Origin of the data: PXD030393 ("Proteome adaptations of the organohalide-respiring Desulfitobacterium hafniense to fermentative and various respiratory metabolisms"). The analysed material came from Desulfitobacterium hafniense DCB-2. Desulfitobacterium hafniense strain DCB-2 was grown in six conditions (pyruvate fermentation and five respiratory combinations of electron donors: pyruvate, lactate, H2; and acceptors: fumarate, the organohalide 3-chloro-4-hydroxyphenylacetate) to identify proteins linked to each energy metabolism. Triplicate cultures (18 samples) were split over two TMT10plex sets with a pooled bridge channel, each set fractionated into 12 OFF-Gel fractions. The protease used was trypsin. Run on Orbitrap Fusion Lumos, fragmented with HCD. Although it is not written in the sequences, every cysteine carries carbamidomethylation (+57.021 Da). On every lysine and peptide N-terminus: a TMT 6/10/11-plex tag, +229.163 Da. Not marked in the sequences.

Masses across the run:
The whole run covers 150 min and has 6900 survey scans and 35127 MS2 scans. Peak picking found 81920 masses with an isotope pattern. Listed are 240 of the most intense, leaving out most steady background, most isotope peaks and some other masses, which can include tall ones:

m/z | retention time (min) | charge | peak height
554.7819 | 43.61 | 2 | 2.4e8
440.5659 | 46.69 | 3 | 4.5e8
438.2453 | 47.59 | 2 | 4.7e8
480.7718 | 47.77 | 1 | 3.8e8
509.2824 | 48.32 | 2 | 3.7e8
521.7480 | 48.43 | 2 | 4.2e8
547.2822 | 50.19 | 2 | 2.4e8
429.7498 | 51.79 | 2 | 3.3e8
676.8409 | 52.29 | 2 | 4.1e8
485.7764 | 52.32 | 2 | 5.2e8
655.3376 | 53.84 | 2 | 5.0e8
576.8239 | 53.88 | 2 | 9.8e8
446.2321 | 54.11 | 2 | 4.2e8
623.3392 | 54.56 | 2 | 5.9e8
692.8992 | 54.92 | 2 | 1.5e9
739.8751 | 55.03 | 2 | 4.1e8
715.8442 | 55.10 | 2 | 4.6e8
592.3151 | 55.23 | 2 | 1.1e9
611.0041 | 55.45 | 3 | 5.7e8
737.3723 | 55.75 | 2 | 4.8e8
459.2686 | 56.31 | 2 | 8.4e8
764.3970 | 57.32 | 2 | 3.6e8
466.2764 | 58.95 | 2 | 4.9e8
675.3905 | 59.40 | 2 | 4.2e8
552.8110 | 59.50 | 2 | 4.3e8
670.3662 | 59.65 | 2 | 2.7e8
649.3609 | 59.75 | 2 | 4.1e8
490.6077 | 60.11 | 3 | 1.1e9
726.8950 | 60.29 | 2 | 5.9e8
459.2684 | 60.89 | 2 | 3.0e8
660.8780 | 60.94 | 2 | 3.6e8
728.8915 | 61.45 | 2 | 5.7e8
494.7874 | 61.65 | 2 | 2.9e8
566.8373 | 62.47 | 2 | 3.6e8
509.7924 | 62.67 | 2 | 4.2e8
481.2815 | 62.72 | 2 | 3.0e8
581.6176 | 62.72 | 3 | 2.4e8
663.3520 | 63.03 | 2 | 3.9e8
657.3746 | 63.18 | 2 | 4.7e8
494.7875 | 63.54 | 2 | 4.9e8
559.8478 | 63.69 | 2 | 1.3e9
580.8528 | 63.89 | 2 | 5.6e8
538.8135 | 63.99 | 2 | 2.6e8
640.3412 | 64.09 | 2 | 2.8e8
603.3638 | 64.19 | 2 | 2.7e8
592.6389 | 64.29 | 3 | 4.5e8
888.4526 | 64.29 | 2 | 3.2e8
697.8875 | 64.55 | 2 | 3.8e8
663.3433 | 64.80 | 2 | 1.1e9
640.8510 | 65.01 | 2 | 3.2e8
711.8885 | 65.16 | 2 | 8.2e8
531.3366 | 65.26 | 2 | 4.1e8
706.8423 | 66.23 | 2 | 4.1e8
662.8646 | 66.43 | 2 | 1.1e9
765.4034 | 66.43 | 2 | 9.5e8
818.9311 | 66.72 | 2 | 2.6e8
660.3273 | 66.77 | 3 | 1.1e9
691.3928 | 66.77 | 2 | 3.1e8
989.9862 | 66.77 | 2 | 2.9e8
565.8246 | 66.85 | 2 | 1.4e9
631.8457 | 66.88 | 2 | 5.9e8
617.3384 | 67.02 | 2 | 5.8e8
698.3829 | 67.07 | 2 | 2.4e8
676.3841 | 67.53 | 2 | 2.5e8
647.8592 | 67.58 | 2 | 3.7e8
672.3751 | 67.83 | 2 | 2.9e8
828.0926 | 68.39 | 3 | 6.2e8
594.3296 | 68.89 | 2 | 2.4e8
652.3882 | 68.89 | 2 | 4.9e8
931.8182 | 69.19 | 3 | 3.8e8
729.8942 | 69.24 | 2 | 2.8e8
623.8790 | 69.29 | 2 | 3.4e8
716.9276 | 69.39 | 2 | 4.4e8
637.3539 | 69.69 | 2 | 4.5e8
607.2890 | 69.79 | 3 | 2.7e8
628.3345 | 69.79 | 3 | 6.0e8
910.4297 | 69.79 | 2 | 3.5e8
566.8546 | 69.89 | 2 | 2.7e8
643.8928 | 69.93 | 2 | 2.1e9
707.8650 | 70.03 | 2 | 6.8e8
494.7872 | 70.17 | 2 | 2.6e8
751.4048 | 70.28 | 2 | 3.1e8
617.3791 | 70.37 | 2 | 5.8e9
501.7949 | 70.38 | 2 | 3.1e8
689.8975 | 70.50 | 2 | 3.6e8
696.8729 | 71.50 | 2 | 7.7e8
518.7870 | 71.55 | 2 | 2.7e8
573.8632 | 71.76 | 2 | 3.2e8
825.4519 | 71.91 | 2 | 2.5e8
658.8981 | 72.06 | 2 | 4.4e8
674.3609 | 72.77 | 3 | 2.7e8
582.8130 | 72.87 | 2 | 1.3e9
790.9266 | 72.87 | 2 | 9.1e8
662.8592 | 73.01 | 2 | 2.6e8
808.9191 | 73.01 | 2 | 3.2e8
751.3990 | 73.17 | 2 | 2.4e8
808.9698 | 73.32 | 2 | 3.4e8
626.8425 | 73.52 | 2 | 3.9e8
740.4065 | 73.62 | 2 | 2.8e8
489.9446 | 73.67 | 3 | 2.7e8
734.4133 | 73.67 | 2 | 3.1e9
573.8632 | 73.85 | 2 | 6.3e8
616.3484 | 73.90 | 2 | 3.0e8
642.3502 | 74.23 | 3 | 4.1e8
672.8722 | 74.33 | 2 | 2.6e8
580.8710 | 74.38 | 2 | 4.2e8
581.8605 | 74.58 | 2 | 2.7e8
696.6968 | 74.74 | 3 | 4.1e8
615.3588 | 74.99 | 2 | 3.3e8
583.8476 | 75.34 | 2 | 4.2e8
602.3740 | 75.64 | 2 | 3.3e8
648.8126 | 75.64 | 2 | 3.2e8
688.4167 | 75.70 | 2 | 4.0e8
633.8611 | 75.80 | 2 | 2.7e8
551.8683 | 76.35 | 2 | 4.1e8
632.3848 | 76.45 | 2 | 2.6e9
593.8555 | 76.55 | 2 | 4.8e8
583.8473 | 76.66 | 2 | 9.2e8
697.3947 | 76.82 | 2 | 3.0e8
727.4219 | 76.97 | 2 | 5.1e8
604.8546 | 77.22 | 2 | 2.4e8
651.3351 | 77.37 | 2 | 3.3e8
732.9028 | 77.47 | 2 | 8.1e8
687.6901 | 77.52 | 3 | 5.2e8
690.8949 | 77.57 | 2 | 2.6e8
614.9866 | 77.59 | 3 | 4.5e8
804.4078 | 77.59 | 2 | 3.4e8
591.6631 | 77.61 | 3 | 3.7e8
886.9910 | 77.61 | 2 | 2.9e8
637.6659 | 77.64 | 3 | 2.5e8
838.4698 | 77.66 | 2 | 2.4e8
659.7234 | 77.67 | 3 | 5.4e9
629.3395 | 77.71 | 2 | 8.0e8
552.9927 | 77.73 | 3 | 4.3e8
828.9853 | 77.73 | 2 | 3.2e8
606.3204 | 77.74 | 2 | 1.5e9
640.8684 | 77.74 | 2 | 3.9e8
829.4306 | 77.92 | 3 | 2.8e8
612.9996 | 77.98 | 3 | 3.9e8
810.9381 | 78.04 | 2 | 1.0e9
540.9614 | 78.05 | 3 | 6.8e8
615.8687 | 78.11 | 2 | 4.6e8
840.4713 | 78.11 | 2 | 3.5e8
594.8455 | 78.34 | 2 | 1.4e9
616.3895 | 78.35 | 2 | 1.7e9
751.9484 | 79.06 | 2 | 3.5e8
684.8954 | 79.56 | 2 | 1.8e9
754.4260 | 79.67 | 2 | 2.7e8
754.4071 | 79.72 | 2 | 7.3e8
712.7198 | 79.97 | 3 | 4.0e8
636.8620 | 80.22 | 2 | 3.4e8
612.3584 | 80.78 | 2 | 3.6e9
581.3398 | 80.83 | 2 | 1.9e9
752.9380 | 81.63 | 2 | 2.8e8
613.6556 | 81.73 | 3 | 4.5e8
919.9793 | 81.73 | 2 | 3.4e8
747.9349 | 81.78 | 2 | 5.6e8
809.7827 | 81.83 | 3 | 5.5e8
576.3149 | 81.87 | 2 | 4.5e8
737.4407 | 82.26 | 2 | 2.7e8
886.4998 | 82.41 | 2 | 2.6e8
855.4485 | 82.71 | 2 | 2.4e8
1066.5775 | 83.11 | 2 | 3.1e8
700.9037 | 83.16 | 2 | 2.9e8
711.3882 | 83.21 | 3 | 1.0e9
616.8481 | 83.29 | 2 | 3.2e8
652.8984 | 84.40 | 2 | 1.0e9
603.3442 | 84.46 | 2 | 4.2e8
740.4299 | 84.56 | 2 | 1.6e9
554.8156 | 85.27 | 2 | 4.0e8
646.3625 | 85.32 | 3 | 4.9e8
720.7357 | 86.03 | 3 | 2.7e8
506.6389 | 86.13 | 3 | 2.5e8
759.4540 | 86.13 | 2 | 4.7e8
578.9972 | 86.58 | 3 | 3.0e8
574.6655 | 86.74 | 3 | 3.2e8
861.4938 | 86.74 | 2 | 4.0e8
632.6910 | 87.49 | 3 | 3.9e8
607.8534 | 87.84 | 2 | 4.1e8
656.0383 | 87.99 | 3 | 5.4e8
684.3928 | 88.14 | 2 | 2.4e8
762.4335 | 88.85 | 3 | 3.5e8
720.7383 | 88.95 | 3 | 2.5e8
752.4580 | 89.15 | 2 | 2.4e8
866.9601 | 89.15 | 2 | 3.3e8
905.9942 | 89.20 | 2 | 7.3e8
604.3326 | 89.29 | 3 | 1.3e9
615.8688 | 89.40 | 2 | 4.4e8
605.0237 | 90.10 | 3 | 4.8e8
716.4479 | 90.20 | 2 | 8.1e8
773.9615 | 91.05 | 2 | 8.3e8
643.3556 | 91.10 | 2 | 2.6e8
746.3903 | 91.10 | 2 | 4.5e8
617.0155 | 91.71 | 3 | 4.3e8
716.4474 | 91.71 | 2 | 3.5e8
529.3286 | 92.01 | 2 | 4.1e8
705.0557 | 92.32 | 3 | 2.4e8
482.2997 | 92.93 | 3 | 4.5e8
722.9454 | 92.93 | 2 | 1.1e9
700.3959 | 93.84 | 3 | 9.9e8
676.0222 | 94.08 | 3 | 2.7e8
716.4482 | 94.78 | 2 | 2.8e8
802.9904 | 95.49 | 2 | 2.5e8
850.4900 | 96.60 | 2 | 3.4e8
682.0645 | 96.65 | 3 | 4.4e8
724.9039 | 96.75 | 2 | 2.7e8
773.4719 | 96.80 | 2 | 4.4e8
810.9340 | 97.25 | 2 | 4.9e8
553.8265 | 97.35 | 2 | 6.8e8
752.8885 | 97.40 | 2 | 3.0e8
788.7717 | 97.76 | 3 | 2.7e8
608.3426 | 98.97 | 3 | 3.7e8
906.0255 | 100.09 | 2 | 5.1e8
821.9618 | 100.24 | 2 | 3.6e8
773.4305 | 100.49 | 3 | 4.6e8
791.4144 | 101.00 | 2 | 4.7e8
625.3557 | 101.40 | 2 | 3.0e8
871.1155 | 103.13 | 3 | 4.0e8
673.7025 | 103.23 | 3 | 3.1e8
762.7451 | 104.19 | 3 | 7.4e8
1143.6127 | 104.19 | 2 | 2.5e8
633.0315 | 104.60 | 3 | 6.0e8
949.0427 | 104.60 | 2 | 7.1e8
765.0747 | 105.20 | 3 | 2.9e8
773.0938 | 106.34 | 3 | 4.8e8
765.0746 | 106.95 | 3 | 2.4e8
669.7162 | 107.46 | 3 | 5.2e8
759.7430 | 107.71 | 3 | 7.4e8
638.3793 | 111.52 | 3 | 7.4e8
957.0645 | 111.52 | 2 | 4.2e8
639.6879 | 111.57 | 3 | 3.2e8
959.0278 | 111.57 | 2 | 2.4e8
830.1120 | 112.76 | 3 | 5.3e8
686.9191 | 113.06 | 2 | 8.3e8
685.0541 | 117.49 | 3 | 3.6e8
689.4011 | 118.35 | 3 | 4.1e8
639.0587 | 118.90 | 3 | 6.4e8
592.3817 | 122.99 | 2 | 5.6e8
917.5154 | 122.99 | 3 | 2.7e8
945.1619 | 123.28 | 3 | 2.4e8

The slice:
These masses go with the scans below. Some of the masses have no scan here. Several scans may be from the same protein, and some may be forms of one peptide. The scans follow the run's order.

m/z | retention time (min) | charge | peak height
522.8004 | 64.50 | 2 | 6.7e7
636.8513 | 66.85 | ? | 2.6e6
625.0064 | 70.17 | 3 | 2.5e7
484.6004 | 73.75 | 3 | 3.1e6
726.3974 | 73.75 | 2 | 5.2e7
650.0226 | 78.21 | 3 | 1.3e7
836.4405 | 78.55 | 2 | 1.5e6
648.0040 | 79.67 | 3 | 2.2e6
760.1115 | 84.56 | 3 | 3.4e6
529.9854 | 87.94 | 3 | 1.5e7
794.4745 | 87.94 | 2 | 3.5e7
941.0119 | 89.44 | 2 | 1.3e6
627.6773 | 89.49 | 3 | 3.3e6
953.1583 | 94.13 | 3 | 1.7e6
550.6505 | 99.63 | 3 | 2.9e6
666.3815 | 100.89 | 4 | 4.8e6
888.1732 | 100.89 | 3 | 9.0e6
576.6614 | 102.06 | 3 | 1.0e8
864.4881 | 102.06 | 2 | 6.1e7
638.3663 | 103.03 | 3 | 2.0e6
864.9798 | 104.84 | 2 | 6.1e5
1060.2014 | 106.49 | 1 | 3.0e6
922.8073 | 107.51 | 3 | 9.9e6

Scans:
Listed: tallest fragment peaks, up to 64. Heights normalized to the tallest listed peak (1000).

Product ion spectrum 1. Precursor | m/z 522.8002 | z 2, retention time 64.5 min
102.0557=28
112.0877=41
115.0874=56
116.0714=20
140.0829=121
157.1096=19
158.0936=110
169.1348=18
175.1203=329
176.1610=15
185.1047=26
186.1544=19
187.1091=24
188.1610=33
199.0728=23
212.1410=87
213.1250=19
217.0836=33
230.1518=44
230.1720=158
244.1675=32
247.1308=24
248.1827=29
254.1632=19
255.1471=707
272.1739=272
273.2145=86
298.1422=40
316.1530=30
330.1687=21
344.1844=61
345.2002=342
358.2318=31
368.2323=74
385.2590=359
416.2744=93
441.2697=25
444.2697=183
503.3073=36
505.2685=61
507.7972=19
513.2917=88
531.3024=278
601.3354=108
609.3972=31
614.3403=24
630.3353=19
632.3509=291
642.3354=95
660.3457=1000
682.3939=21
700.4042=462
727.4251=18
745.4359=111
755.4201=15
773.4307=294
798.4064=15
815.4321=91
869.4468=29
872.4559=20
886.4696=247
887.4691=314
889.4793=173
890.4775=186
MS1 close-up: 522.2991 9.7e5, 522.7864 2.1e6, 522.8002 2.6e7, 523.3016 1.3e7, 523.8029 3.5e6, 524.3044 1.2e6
Annotated peaks:
175.1203 y1
272.1739 y2
385.2590 y3
601.3354 y5
700.4042 y6
345.2002 b1
444.2697 b2
531.3024 b3
660.3457 b4
773.4307 b5
157.1096 y1-H2O
158.0936 y1-NH3
254.1632 y2-H2O
255.1471 y2-NH3
368.2323 y3-NH3
682.3939 y6-H2O
513.2917 b3-H2O
642.3354 b4-H2O
755.4201 b5-H2O
416.2744 a2
503.3073 a3
632.3509 a4
745.4359 a5
187.1091 internal-VS
199.0728 internal-SE-H2O
217.0836 internal-SE
298.1422 internal-VSE-H2O
316.1530 internal-VSE
330.1687 internal-SEL
102.0557 imm. E
112.0877 imm. R-NH3
230.1720 whole tag
Best hit: DVSELPR [99%]

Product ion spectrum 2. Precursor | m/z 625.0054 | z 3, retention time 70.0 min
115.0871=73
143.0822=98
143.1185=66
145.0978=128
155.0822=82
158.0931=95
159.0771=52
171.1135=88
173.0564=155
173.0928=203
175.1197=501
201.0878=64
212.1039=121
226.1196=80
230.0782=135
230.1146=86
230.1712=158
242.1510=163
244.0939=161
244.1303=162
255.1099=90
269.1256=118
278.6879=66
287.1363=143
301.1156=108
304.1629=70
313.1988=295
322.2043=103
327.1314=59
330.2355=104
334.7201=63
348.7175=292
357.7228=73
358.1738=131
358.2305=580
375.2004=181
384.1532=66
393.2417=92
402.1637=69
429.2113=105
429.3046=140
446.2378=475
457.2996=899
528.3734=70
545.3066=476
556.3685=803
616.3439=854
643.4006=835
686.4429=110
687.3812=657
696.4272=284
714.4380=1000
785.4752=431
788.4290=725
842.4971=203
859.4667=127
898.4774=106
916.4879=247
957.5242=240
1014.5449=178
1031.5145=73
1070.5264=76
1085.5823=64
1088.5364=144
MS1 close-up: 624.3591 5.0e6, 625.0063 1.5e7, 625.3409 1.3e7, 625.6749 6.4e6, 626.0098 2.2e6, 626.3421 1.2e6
Annotated peaks:
175.1197 y1
304.1629 y2
375.2004 y3
446.2378 y4
545.3066 y5
616.3439 y6
687.3812 y7
788.4290 y8
859.4667 y9
916.4879 y10
1031.5145 y11
1088.5364 y12
358.2305 b1
457.2996 b2
556.3685 b3
643.4006 b4
714.4380 b5
785.4752 b6
842.4971 b7
957.5242 b8
1014.5449 b9
1085.5823 b10
158.0931 y1-NH3
287.1363 y2-NH3
358.1738 y3-NH3
429.2113 y4-NH3
898.4774 y10-H2O
1070.5264 y12-H2O
696.4272 b5-H2O
330.2355 a1
429.3046 a2
528.3734 a3
686.4429 a5
115.0871 internal-AA-CO
143.0822 internal-AA
143.1185 internal-AV-CO
145.0978 internal-AT-CO
155.0822 internal-AT-H2O
159.0771 internal-SA
171.1135 internal-AV
173.0564 internal-GD
173.0928 internal-AT
201.0878 internal-AE
212.1039 internal-SAA-H2O
226.1196 internal-ATA-H2O
230.0782 internal-GDG
230.1146 internal-SAA
242.1510 internal-AAV
244.0939 internal-AGD
244.1303 internal-ATA
301.1156 internal-AGDG
230.1712 whole tag
Best hit: QVVSAAGDGATAAVAAER [99%]

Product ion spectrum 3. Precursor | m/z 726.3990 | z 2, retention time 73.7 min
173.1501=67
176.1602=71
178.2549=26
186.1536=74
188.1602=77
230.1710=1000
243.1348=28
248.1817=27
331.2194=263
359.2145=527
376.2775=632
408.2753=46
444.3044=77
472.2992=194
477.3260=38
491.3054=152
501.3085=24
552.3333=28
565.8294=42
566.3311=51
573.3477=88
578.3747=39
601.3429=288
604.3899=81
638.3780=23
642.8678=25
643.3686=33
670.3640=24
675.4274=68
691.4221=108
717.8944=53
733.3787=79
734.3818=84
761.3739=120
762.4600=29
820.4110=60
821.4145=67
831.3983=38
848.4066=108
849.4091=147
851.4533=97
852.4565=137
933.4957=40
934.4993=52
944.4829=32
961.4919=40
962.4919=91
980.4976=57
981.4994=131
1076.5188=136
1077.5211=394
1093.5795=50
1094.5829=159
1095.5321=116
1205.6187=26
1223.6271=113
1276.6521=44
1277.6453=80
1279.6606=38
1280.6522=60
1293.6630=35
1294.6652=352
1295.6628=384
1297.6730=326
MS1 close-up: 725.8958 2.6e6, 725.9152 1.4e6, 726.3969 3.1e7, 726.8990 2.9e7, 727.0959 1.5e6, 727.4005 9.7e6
Annotated peaks:
376.2775 y1
491.3054 y2
604.3899 y3
691.4221 y4
851.4533 y5
980.4976 y6
1093.5795 y7
359.2145 b1
472.2992 b2
601.3429 b3
761.3739 b4
848.4066 b5
961.4919 b6
1076.5188 b7
962.4919 y6-H2O
331.2194 a1
444.3044 a2
573.3477 a3
733.3787 a4
820.4110 a5
933.4957 a6
230.1710 whole tag
Best hit: ELECSLDK [99%]

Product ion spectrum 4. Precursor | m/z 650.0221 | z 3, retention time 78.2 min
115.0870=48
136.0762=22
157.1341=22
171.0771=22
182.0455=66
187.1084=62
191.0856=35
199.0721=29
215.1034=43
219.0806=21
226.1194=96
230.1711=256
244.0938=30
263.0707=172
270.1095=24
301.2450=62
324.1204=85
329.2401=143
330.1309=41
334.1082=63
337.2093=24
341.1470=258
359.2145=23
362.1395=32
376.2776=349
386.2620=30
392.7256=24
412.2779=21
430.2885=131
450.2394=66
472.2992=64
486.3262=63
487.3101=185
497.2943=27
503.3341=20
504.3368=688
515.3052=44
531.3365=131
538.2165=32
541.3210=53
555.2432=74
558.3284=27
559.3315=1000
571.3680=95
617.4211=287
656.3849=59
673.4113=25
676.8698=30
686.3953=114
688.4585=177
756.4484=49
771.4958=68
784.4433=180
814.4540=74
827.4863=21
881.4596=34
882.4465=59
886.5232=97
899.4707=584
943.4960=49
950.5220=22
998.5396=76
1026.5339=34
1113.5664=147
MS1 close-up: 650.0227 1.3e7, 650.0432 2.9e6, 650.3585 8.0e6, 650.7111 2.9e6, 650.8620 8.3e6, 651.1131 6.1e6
Annotated peaks:
376.2776 y1
504.3368 y2
617.4211 y3
688.4585 y4
950.5220 y6
329.2401 b1
430.2885 b2
559.3315 b3
656.3849 b4
784.4433 b5
899.4707 b6
998.5396 b7
1113.5664 b8
486.3262 y2-H2O
487.3101 y2-NH3
771.4958 y5-CH4SO
886.5232 y6-CH4SO
412.2779 b2-H2O
541.3210 b3-H2O
881.4596 b6-H2O
882.4465 b6-NH3
301.2450 a1
531.3365 a3
756.4484 a5
187.1084 internal-DV-CO
191.0856 internal-M(ox)A-CO
215.1034 internal-DV
219.0806 internal-M(ox)A
226.1194 internal-PQ
244.0938 internal-QD
263.0707 internal-DM(ox)
330.1309 internal-DVD
334.1082 internal-DM(ox)A
341.1470 internal-PQD
362.1395 internal-VDM(ox)
555.2432 internal-PQDVD
230.1711 whole tag
Best hit: VTEPQDVDM(ox)AIQK [99%]

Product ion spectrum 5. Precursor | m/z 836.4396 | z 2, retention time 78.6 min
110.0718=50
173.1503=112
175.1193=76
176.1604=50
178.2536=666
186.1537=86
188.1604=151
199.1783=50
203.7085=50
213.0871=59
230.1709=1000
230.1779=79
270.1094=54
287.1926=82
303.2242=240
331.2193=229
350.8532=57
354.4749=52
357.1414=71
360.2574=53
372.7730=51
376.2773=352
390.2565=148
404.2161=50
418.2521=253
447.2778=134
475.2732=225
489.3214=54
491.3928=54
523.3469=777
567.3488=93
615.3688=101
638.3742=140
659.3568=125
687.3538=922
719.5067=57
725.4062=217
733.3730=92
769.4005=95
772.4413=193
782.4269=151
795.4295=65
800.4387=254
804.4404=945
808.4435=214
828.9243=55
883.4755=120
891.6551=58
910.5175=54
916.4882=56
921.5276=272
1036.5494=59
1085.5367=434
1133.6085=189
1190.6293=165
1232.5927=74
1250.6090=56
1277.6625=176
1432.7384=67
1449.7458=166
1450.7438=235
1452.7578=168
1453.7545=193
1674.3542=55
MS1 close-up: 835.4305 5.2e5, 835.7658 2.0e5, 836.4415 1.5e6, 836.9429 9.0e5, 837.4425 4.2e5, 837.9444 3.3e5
Annotated peaks:
376.2773 y1
523.3469 y2
638.3742 y3
725.4062 y4
331.2193 b1
418.2521 b2
475.2732 b3
687.3538 b5
800.4387 b6
808.4435 y5-CH4SO
921.5276 y6-CH4SO
1036.5494 y7-CH4SO
1133.6085 y8-CH4SO
1190.6293 y9-CH4SO
1277.6625 y10-CH4SO
782.4269 b6-H2O
883.4755 b7-CH4SO
1085.5367 b9-CH4SO
303.2242 a1
390.2565 a2
447.2778 a3
659.3568 a5
772.4413 a6
804.4404 parent-CH4SO^2
270.1094 internal-GPD
357.1414 internal-SGPD
230.1709 whole tag
Best hit: TSGPDLM(ox)SDFK [99%]

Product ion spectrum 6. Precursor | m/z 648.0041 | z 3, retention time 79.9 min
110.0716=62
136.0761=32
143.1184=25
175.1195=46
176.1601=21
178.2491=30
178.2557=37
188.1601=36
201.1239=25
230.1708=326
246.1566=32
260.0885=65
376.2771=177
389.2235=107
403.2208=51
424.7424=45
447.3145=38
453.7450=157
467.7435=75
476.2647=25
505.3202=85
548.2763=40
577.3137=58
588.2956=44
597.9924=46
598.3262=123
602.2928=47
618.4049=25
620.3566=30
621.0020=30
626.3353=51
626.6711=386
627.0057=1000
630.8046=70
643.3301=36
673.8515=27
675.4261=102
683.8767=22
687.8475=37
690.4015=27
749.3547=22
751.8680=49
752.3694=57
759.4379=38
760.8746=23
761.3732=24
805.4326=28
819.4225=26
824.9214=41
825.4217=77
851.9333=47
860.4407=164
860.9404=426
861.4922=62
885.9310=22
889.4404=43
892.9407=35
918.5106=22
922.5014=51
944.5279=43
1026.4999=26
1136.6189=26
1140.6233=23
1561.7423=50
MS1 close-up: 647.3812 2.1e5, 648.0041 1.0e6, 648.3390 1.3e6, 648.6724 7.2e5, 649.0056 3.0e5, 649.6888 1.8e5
Annotated peaks: none made
Best hit: no confident match

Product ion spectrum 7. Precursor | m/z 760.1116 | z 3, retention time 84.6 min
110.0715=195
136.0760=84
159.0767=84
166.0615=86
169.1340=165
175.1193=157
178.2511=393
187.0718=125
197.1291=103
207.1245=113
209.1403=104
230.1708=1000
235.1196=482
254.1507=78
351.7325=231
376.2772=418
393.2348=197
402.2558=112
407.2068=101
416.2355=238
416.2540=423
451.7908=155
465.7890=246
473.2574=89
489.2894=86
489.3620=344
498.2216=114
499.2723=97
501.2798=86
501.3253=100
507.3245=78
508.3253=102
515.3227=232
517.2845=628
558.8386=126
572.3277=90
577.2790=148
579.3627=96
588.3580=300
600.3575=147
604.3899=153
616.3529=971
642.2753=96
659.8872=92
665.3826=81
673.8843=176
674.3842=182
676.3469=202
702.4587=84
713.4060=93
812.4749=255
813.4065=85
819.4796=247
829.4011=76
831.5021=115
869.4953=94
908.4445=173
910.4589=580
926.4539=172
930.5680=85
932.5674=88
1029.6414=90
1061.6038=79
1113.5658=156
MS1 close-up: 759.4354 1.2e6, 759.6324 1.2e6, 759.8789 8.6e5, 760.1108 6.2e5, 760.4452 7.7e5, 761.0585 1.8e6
Annotated peaks:
376.2772 y1
489.3620 y2
604.3899 y3
819.4796 y5
932.5674 y6
1061.6038 y7
702.4587 b2
351.7325 b2^2
831.5021 b3
416.2540 b3^2
930.5680 b4
465.7890 b4^2
1029.6414 b5
515.3227 b5^2
558.8386 b6^2
673.8843 b8^2
600.3575 b7-H2O^2
230.1708 whole tag
674.3842 b8^2 isotope
Best hit: KDEVVSTELSQDLK [99%]

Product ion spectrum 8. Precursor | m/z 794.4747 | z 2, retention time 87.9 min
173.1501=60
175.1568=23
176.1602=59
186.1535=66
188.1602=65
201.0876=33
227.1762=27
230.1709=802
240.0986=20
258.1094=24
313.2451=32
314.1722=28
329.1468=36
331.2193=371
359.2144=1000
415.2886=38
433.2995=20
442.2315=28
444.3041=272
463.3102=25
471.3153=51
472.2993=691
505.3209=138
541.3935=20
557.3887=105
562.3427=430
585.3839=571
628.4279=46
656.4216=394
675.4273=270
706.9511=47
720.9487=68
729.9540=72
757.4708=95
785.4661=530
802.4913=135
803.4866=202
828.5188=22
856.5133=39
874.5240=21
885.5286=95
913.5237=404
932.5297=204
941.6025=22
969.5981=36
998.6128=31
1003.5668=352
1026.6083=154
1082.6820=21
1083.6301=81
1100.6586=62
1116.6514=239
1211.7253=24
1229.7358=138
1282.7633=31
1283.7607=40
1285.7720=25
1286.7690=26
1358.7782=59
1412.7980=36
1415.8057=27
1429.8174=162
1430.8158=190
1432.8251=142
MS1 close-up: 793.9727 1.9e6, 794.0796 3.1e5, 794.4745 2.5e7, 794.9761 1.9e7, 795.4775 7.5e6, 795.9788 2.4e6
Annotated peaks:
505.3209 y2
562.3427 y3
675.4273 y4
803.4866 y5
932.5297 y6
1003.5668 y7
1116.6514 y8
1229.7358 y9
359.2144 b1
472.2993 b2
585.3839 b3
656.4216 b4
785.4661 b5
913.5237 b6
1026.6083 b7
1083.6301 b8
720.9487 b9^2
1211.7253 y9-H2O
331.2193 a1
444.3041 a2
557.3887 a3
628.4279 a4
757.4708 a5
885.5286 a6
998.6128 a7
201.0876 internal-AE
227.1762 internal-IL
240.0986 internal-EQ-H2O
258.1094 internal-EQ
314.1722 internal-LAE
329.1468 internal-AEQ
415.2886 internal-GK
442.2315 internal-LAEQ
230.1709 whole tag
Best hit: EILAEQLGKE [99%]

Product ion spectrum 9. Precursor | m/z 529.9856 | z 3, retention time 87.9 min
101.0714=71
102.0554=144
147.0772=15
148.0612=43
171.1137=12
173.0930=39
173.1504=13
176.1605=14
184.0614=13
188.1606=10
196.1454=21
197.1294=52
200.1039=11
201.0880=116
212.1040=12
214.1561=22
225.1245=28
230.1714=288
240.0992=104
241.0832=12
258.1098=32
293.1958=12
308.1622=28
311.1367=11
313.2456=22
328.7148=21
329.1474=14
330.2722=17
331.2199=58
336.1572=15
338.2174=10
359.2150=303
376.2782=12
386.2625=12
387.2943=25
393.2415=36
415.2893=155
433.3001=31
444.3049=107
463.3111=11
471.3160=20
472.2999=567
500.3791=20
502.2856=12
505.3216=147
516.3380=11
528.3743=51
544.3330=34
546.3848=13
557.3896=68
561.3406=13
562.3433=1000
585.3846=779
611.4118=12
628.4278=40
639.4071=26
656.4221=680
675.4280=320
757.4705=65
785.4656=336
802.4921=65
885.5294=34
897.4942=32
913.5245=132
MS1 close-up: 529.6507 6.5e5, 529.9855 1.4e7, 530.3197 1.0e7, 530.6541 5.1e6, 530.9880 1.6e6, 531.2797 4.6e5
Same neutral mass as scan 8, in a different charge state and at about the same time. The peaks in common include that scan's b2, b3, b4, b5, b6, y2, y3 and y4.
Annotated peaks:
148.0612 y1
505.3216 y2
562.3433 y3
675.4280 y4
338.2174 y4^2
502.2856 y7^2
359.2150 b1
472.2999 b2
585.3846 b3
656.4221 b4
785.4656 b5
913.5245 b6
544.3330 y3-H2O
393.2415 y5-H2O^2
331.2199 a1
444.3049 a2
557.3896 a3
628.4278 a4
757.4705 a5
885.5294 a6
171.1137 internal-LG
173.0930 internal-AE-CO
201.0880 internal-AE
240.0992 internal-EQ-H2O
258.1098 internal-EQ
311.1367 internal-AEQ-H2O
329.1474 internal-AEQ
387.2943 internal-GK-CO
415.2893 internal-GK
528.3743 internal-LGK
101.0714 imm. Q
102.0554 imm. E
230.1714 whole tag
Best hit: EILAEQLGKE [99%]

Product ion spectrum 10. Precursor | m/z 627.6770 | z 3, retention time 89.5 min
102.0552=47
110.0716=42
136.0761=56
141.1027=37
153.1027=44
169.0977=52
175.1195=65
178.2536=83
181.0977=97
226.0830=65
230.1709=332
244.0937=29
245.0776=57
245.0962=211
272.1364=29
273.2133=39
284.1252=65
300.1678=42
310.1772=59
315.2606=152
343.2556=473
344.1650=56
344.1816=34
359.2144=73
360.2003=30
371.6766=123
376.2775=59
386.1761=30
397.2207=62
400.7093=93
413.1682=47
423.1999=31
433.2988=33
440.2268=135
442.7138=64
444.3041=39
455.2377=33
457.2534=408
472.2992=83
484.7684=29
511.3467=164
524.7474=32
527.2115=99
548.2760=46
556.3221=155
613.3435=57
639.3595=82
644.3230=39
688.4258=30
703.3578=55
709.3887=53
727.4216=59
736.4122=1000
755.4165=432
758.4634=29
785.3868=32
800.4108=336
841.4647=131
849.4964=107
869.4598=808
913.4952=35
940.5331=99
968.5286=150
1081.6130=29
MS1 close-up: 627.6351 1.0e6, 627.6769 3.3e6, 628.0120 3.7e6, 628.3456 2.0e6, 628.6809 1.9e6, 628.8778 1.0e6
Annotated peaks:
175.1195 y1
360.2003 y4
457.2534 y5
556.3221 y6
703.3578 y7
800.4108 y8
400.7093 y8^2
913.4952 y9
343.2556 b1
511.3467 b3
755.4165 b5
869.4598 b6
968.5286 b7
1081.6130 b8
272.1364 y3-NH3
440.2268 y5-NH3
639.3595 y7-CH4SO
736.4122 y8-CH4SO
849.4964 y9-CH4SO
315.2606 a1
727.4216 a5
841.4647 a6
940.5331 a7
141.1027 internal-PA-CO
169.0977 internal-PA
226.0830 internal-EN-H2O
244.0937 internal-EN
245.0776 internal-DE
245.0962 internal-PM(ox)
284.1252 internal-PAD
344.1650 internal-PM(ox)V
413.1682 internal-PADE
527.2115 internal-PADEN
102.0552 imm. E
230.1709 whole tag
Best hit: IPADENVLPM(ox)VPAGGR [99%]

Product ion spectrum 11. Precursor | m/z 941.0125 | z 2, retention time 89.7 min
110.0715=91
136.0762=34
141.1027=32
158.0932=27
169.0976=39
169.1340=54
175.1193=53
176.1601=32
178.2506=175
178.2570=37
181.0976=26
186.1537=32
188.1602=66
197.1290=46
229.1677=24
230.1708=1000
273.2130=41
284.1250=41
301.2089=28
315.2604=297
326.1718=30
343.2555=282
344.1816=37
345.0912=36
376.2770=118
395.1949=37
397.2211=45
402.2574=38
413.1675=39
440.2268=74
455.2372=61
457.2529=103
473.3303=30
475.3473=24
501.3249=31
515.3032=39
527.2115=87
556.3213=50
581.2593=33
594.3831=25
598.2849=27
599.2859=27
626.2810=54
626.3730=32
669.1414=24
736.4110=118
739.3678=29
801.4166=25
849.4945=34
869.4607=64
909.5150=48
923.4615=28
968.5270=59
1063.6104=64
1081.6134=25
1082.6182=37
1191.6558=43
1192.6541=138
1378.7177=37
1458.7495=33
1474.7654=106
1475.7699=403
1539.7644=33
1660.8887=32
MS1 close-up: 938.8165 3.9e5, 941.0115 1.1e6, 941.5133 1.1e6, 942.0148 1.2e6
Same neutral mass as scan 10, in a different charge state and at about the same time. The peaks in common include scan 10's b1, b6, b7, b8, y1, y5 and y6.
Annotated peaks:
175.1193 y1
457.2529 y5
556.3213 y6
343.2555 b1
626.3730 b4
869.4607 b6
968.5270 b7
1081.6134 b8
158.0932 y1-NH3
440.2268 y5-NH3
736.4110 y8-CH4SO
849.4945 y9-CH4SO
1191.6558 y12-CH4SO
1474.7654 y15-CH4SO
1063.6104 b8-H2O
315.2604 a1
284.1250 internal-PAD
413.1675 internal-PADE
527.2115 internal-PADEN
626.2810 internal-PADENV
230.1708 whole tag
Best hit: IPADENVLPM(ox)VPAGGR [99%]

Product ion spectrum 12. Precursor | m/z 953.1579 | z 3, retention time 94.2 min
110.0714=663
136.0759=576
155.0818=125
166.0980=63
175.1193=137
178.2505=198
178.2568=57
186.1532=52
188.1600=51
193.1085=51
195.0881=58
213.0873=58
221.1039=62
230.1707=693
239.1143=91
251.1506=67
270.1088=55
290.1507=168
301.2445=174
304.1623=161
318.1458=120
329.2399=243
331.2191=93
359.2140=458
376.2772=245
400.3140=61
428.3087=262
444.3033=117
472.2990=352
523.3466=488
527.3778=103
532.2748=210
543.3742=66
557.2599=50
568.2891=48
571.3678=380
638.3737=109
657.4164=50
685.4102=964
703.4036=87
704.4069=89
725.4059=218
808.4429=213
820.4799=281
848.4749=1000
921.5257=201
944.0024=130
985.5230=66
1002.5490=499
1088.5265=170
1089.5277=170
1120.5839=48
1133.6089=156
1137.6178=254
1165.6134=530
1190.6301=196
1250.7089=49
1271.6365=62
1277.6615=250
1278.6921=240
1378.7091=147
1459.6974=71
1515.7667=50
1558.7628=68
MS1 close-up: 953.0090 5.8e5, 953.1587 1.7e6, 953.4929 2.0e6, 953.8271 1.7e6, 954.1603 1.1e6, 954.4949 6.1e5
Relative to scan 5, this peptide measures about 1185.59 Da heavier. Recurring here: that scan's y1, y2, y3 and y4.
Annotated peaks:
376.2772 y1
523.3466 y2
638.3737 y3
725.4059 y4
985.5230 y6
359.2140 b1
472.2990 b2
571.3678 b3
685.4102 b4
848.4749 b5
1002.5490 b7
1165.6134 b8
1278.6921 b9
808.4429 y5-CH4SO
921.5257 y6-CH4SO
1133.6089 y8-CH4SO
1190.6301 y9-CH4SO
1277.6615 y10-CH4SO
1378.7091 y11-CH4SO
1515.7667 y12-CH4SO
331.2191 a1
444.3033 a2
543.3742 a3
657.4164 a4
820.4799 a5
1137.6178 a8
1250.7089 a9
155.0818 internal-PG
213.0873 internal-PD
221.1039 internal-HT-H2O
239.1143 internal-HT
251.1506 internal-IH
270.1088 internal-GPD
318.1458 internal-YPG
568.2891 internal-PGYIH
110.0714 imm. H
136.0759 imm. Y
230.1707 whole tag
Best hit: EIVNYPGYIHTSGPDLM(ox)SDFK [99%]

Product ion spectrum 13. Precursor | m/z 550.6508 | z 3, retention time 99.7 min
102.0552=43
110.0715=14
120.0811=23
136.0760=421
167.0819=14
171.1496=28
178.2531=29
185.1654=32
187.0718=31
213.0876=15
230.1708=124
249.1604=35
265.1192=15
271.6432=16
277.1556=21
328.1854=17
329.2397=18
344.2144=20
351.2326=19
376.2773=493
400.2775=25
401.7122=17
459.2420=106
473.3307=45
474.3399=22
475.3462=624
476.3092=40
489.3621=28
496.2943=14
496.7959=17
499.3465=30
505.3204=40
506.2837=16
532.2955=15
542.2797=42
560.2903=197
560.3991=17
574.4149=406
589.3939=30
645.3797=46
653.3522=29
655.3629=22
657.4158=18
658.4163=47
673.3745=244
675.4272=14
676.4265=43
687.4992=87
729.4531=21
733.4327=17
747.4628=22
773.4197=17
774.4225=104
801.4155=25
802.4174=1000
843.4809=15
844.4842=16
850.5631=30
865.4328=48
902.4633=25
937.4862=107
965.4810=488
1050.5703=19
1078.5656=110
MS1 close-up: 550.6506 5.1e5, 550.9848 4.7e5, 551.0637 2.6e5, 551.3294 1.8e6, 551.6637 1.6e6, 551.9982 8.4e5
Annotated peaks:
376.2773 y1
473.3307 y2
506.2837 b2
653.3522 b3
865.4328 b5
102.0552 imm. E
120.0811 imm. F
230.1708 whole tag
Best hit: EFFPDIQAPK [90%]
Likely also present: NDTLEYLVVK (3+, m/z 551.33): b2 459.2420, y2 475.3462, b3 560.2903, y3 574.4149, b4 673.3745, y4 687.4992, b5 802.4174, y5 850.5631, b6 965.4810, b7 1078.5656

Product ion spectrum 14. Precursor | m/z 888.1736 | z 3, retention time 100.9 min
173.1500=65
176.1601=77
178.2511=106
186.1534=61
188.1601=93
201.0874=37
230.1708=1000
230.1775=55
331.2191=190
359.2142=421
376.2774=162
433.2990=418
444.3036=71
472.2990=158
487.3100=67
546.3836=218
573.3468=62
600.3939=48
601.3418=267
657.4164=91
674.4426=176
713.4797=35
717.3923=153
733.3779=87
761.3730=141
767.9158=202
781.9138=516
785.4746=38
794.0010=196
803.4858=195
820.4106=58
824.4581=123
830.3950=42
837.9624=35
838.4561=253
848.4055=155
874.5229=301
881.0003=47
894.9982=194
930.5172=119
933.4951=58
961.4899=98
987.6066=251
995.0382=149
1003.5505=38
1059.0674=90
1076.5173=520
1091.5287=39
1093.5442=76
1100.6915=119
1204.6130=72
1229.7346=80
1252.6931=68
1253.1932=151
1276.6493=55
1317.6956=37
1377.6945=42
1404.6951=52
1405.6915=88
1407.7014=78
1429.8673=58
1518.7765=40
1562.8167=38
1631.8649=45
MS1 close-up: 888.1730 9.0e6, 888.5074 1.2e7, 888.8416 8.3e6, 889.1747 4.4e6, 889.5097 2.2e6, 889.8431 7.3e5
Relative to scan 3, this peptide measures about 1210.72 Da heavier. Shared peaks include scan 3's b1, b2, b3, b4, b5, b6, b7 and y1.
Annotated peaks:
376.2774 y1
433.2990 y2
546.3836 y3
674.4426 y4
803.4858 y5
874.5229 y6
987.6066 y7
1100.6915 y8
1229.7346 y9
794.0010 y10^2
359.2142 b1
472.2990 b2
601.3418 b3
761.3730 b4
848.4055 b5
961.4899 b6
1076.5173 b7
717.3923 b8^2
1562.8167 b9
781.9138 b9^2
838.4561 b10^2
894.9982 b11^2
930.5172 b12^2
995.0382 b13^2
1059.0674 b14^2
657.4164 y4-NH3
785.4746 y5-H2O
830.3950 b5-H2O
331.2191 a1
444.3036 a2
573.3468 a3
733.3779 a4
820.4106 a5
933.4951 a6
201.0874 internal-AE
487.3100 internal-KE
600.3939 internal-KEI
713.4797 internal-KEIL
230.1708 whole tag
Best hit: ELECSLDKEILAEQLGK [99%]

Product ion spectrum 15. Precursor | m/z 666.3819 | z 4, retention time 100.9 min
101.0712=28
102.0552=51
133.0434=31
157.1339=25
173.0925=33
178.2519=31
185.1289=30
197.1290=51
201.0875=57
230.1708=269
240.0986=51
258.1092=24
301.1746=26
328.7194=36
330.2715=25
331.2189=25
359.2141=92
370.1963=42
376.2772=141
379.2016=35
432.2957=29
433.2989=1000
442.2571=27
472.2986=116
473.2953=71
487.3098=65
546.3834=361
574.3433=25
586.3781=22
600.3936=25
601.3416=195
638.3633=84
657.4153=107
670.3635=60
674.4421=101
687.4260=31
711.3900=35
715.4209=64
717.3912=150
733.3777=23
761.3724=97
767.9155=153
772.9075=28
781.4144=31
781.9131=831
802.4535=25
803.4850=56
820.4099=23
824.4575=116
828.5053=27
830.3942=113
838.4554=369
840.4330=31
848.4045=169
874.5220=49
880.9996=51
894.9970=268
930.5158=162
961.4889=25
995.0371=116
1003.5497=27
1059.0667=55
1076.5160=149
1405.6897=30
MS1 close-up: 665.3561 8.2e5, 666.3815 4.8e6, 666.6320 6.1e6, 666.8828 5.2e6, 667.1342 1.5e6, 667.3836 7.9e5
Same neutral mass as scan 14, at another charge and at about the same time. Shared peaks include that scan's b13^2, b14^2, y1, y2, y3, y4, y5 and y6.
Annotated peaks:
376.2772 y1
433.2989 y2
546.3834 y3
674.4421 y4
803.4850 y5
874.5220 y6
359.2141 b1
472.2986 b2
601.3416 b3
761.3724 b4
848.4045 b5
961.4889 b6
1076.5160 b7
717.3912 b8^2
781.9131 b9^2
838.4554 b10^2
894.9970 b11^2
930.5158 b12^2
995.0371 b13^2
1059.0667 b14^2
657.4153 y4-NH3
830.3942 b5-H2O
772.9075 b9-H2O^2
331.2189 a1
733.3777 a4
820.4099 a5
157.1339 internal-LA-CO
173.0925 internal-AE-CO
185.1289 internal-LA
201.0875 internal-AE
240.0986 internal-EQ-H2O
258.1092 internal-EQ
473.2953 internal-DK
487.3098 internal-KE
586.3781 internal-LDK
600.3936 internal-KEI
715.4209 internal-LDKE
101.0712 imm. Q
102.0552 imm. E
133.0434 imm. C(cam)
230.1708 whole tag
Best hit: ELECSLDKEILAEQLGK [99%]

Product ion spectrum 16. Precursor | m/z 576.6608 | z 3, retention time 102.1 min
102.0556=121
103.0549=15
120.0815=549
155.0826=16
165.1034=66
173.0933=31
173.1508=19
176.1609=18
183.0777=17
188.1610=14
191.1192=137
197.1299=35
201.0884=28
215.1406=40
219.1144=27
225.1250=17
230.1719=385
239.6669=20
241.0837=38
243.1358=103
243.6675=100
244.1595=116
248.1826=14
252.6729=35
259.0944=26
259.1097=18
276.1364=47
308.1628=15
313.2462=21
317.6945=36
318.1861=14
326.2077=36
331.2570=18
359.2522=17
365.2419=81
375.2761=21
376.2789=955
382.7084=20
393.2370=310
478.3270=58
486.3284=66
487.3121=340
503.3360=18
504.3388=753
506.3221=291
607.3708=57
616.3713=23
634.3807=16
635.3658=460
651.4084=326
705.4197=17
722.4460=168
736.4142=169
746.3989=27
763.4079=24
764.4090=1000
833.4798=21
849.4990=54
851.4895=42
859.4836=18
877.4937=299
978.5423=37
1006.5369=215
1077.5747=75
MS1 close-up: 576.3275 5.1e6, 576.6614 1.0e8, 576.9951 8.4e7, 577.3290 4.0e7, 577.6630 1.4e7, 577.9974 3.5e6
Annotated peaks:
376.2789 y1
504.3388 y2
252.6729 y2^2
651.4084 y3
326.2077 y3^2
722.4460 y4
851.4895 y5
393.2370 b1
506.3221 b2
635.3658 b3
764.4090 b4
877.4937 b5
1006.5369 b6
1077.5747 b7
359.2522 y1-NH3
486.3284 y2-H2O
487.3121 y2-NH3
244.1595 y2-NH3^2
634.3807 y3-NH3
317.6945 y3-NH3^2
705.4197 y4-NH3
833.4798 y5-H2O
746.3989 b4-H2O
859.4836 b5-H2O
365.2419 a1
478.3270 a2
607.3708 a3
736.4142 a4
849.4990 a5
978.5423 a6
173.0933 internal-EA-CO
183.0777 internal-EA-H2O
191.1192 internal-AF-CO
201.0884 internal-EA
215.1406 internal-IE-CO
219.1144 internal-AF
225.1250 internal-IE-H2O
241.0837 internal-EE-H2O
243.1358 internal-IE
259.0944 internal-EE
276.1364 internal-FQ
102.0556 imm. E
120.0815 imm. F
230.1719 whole tag
Best hit: YIEELEAFQK [99%]

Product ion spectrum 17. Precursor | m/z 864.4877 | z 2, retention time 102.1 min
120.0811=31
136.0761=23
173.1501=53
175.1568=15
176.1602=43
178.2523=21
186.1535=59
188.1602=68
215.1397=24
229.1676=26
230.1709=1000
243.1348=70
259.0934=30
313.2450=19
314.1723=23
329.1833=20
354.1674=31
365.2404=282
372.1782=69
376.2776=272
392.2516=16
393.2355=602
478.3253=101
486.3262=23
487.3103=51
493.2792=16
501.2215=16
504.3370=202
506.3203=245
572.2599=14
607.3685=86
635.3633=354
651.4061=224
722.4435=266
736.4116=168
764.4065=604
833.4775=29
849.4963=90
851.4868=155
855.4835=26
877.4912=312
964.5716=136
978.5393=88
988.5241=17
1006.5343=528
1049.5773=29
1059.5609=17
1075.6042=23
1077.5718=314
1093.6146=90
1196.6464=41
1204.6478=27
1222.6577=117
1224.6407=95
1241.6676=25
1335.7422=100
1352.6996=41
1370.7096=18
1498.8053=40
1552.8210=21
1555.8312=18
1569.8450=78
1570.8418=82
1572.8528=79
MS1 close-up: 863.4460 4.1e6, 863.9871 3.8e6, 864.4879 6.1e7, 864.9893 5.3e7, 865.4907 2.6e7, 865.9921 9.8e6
The same neutral mass as scan 16, at another charge and at about the same time. Shared peaks include that scan's b5, b6, b7, y1, y2, y3, y4 and y5.
Annotated peaks:
376.2776 y1
504.3370 y2
651.4061 y3
722.4435 y4
851.4868 y5
964.5716 y6
1093.6146 y7
1222.6577 y8
1335.7422 y9
393.2355 b1
506.3203 b2
635.3633 b3
764.4065 b4
877.4912 b5
1006.5343 b6
1077.5718 b7
1224.6407 b8
1352.6996 b9
486.3262 y2-H2O
487.3103 y2-NH3
833.4775 y5-H2O
1075.6042 y7-H2O
1204.6478 y8-H2O
988.5241 b6-H2O
1059.5609 b7-H2O
365.2404 a1
478.3253 a2
607.3685 a3
736.4116 a4
849.4963 a5
978.5393 a6
1049.5773 a7
1196.6464 a8
855.4835 parent-H2O^2
215.1397 internal-IE-CO
243.1348 internal-IE
259.0934 internal-EE
314.1723 internal-LEA
354.1674 internal-IEE-H2O
372.1782 internal-IEE
501.2215 internal-EELE
120.0811 imm. F
136.0761 imm. Y
230.1709 whole tag
Best hit: YIEELEAFQK [99%]

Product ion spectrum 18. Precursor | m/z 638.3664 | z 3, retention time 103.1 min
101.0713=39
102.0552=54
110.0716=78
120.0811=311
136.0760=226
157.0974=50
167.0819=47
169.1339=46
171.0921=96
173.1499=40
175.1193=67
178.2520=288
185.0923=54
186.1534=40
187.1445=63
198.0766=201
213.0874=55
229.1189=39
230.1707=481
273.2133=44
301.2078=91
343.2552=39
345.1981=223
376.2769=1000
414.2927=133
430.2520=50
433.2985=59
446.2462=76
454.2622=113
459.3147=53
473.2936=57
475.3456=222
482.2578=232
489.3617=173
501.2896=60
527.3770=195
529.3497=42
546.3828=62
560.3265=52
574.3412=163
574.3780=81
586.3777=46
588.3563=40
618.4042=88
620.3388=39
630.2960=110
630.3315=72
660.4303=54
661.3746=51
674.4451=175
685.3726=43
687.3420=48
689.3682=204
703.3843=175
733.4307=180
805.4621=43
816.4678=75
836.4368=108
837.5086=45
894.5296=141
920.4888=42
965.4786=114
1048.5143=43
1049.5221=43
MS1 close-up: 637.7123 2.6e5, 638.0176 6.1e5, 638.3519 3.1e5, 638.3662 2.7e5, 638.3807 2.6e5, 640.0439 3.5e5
Annotated peaks:
376.2769 y1
475.3456 y2
805.4621 y5
920.4888 y6
301.2078 b1
414.2927 b2
527.3770 b3
674.4451 b4
837.5086 b5
894.5296 b6
586.3777 y3-NH3
273.2133 a1
101.0713 imm. Q
120.0811 imm. F
136.0760 imm. Y
230.1707 whole tag
Best hit: AILFYGVDSDQVK [99%]

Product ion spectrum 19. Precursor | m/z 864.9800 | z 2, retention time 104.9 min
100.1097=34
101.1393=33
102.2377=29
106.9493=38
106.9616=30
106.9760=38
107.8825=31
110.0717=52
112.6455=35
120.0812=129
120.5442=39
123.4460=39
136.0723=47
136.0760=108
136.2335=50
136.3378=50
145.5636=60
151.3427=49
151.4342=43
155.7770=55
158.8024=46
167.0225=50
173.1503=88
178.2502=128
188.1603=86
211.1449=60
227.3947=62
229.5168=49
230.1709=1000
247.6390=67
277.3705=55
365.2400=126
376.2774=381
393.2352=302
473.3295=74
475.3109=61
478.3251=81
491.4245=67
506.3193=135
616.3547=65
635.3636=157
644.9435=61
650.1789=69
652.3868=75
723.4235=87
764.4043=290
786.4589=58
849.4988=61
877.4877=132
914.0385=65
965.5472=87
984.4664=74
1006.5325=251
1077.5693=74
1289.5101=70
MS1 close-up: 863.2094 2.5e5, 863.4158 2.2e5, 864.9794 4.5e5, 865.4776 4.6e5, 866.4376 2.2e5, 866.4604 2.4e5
Against scan 17, the neutral mass is about 0.98 Da heavier. Shared peaks include scan 17's b1, b2, b3, b4, b5, b6, b7 and y1. Shifted by that mass: scan 17's y3 to 652.3868, y4 to 723.4235, y6 to 965.5472.
Annotated peaks:
376.2774 y1
652.3868 y3
723.4235 y4
965.5472 y6
393.2352 b1
506.3193 b2
635.3636 b3
764.4043 b4
877.4877 b5
1006.5325 b6
1077.5693 b7
365.2400 a1
478.3251 a2
849.4988 a5
120.0812 imm. F
136.0760 imm. Y
230.1709 whole tag
Best hit: YIEELEAFQ(deam)K [98%]

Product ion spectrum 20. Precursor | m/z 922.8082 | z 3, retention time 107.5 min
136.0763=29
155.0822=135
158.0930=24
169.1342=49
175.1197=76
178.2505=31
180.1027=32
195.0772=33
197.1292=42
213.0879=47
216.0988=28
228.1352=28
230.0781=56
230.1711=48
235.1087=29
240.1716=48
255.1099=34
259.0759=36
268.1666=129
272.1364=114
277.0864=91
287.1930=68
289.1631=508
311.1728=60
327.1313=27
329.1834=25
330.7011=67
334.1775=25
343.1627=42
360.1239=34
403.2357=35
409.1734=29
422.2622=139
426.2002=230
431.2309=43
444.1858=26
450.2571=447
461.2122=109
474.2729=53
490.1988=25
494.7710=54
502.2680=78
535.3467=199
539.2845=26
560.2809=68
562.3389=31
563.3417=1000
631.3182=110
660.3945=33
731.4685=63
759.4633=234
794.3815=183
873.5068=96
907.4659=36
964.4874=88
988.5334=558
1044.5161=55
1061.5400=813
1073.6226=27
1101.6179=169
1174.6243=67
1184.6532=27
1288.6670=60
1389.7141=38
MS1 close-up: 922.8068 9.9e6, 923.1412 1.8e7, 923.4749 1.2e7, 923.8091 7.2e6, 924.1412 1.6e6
Annotated peaks:
175.1197 y1
289.1631 y2
461.2122 y4
560.2809 y5
631.3182 y6
794.3815 y7
907.4659 y8
964.4874 y9
1061.5400 y10
1174.6243 y11
1288.6670 y12
1389.7141 y13
287.1930 b1
450.2571 b2
563.3417 b3
660.3945 b4
759.4633 b5
873.5068 b6
988.5334 b7
1101.6179 b8
158.0930 y1-NH3
272.1364 y2-NH3
444.1858 y4-NH3
1044.5161 y10-NH3
1184.6532 b9-CH4SO
422.2622 a2
535.3467 a3
731.4685 a5
1073.6226 a8
155.0822 internal-PG
169.1342 internal-PV-CO
197.1292 internal-PV
216.0988 internal-TN
228.1352 internal-NL
230.0781 internal-ND
235.1087 internal-YA
259.0759 internal-M(ox)E-H2O
268.1666 internal-LPG
277.0864 internal-M(ox)E
311.1728 internal-PVN
329.1834 internal-TNL
334.1775 internal-GIY
343.1627 internal-NDL
426.2002 internal-PVND
431.2309 internal-PGIY
490.1988 internal-NDLM(ox)
502.2680 internal-PGIYA
539.2845 internal-PVNDL
136.0763 imm. Y
230.1711 whole tag
Best hit: GYIPVNDLM(ox)ETNLPGIYAVGDNR [99%]

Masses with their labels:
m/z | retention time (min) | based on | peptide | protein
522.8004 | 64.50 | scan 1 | DVSELPR | Acetolactate synthase (B8FQU7)
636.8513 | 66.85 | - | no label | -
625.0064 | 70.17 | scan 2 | QVVSAAGDGATAAVAAER | FAD-dependent pyridine nucleotide-disulphide oxidoreductase (B8FX28)
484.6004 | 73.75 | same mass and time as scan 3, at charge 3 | ELECSLDK | FAD-dependent pyridine nucleotide-disulphide oxidoreductase (B8FX28)
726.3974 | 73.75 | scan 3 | ELECSLDK | FAD-dependent pyridine nucleotide-disulphide oxidoreductase (B8FX28)
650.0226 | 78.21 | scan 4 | VTEPQDVDM(ox)AIQK | Acetolactate synthase (B8FQU7)
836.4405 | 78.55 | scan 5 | TSGPDLM(ox)SDFK | FAD-dependent pyridine nucleotide-disulphide oxidoreductase (B8FX28)
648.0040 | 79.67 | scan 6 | no label | -
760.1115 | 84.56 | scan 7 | KDEVVSTELSQDLK | FAD-dependent pyridine nucleotide-disulphide oxidoreductase (B8FX28)
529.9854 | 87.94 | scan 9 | EILAEQLGKE | FAD-dependent pyridine nucleotide-disulphide oxidoreductase (B8FX28)
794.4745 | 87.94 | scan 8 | EILAEQLGKE | FAD-dependent pyridine nucleotide-disulphide oxidoreductase (B8FX28)
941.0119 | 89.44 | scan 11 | IPADENVLPM(ox)VPAGGR | Acetolactate synthase (B8FQU7)
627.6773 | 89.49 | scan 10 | IPADENVLPM(ox)VPAGGR | Acetolactate synthase (B8FQU7)
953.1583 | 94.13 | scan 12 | EIVNYPGYIHTSGPDLM(ox)SDFK | FAD-dependent pyridine nucleotide-disulphide oxidoreductase (B8FX28)
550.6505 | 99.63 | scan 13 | EFFPDIQAPK | UvrABC system protein A (B8FST5)
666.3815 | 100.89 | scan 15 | ELECSLDKEILAEQLGK | FAD-dependent pyridine nucleotide-disulphide oxidoreductase (B8FX28)
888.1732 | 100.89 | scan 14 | ELECSLDKEILAEQLGK | FAD-dependent pyridine nucleotide-disulphide oxidoreductase (B8FX28)
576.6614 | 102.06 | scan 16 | YIEELEAFQK | FAD-dependent pyridine nucleotide-disulphide oxidoreductase (B8FX28)
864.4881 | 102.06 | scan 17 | YIEELEAFQK | FAD-dependent pyridine nucleotide-disulphide oxidoreductase (B8FX28)
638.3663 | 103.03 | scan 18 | AILFYGVDSDQVK | UvrABC system protein A (B8FST5)
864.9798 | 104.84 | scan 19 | YIEELEAFQ(deam)K | FAD-dependent pyridine nucleotide-disulphide oxidoreductase (B8FX28)
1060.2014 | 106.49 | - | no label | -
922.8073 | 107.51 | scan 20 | GYIPVNDLM(ox)ETNLPGIYAVGDNR | FAD-dependent pyridine nucleotide-disulphide oxidoreductase (B8FX28)

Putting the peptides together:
- Scans 1, 4, 10 and 11: 3 peptides of Acetolactate synthase (Dhaf_3617, B8FQU7). These scans cover residues 132-138, 514-526 and 540-555 of its 563 residues.
- Scans 2, 3, 5, 7, 8, 9, 12, 14, 15, 16, 17, 19 and 20: 9 peptides of FAD-dependent pyridine nucleotide-disulphide oxidoreductase (Dhaf_0851, B8FX28). These scans cover residues 47-67, 79-92, 259-281, 287-314 and 389-406 of its 406 residues.
- Scans 13 and 18: 2 peptides of UvrABC system protein A (Dhaf_2265, B8FST5). These scans cover residues 237-259 of its 820 residues.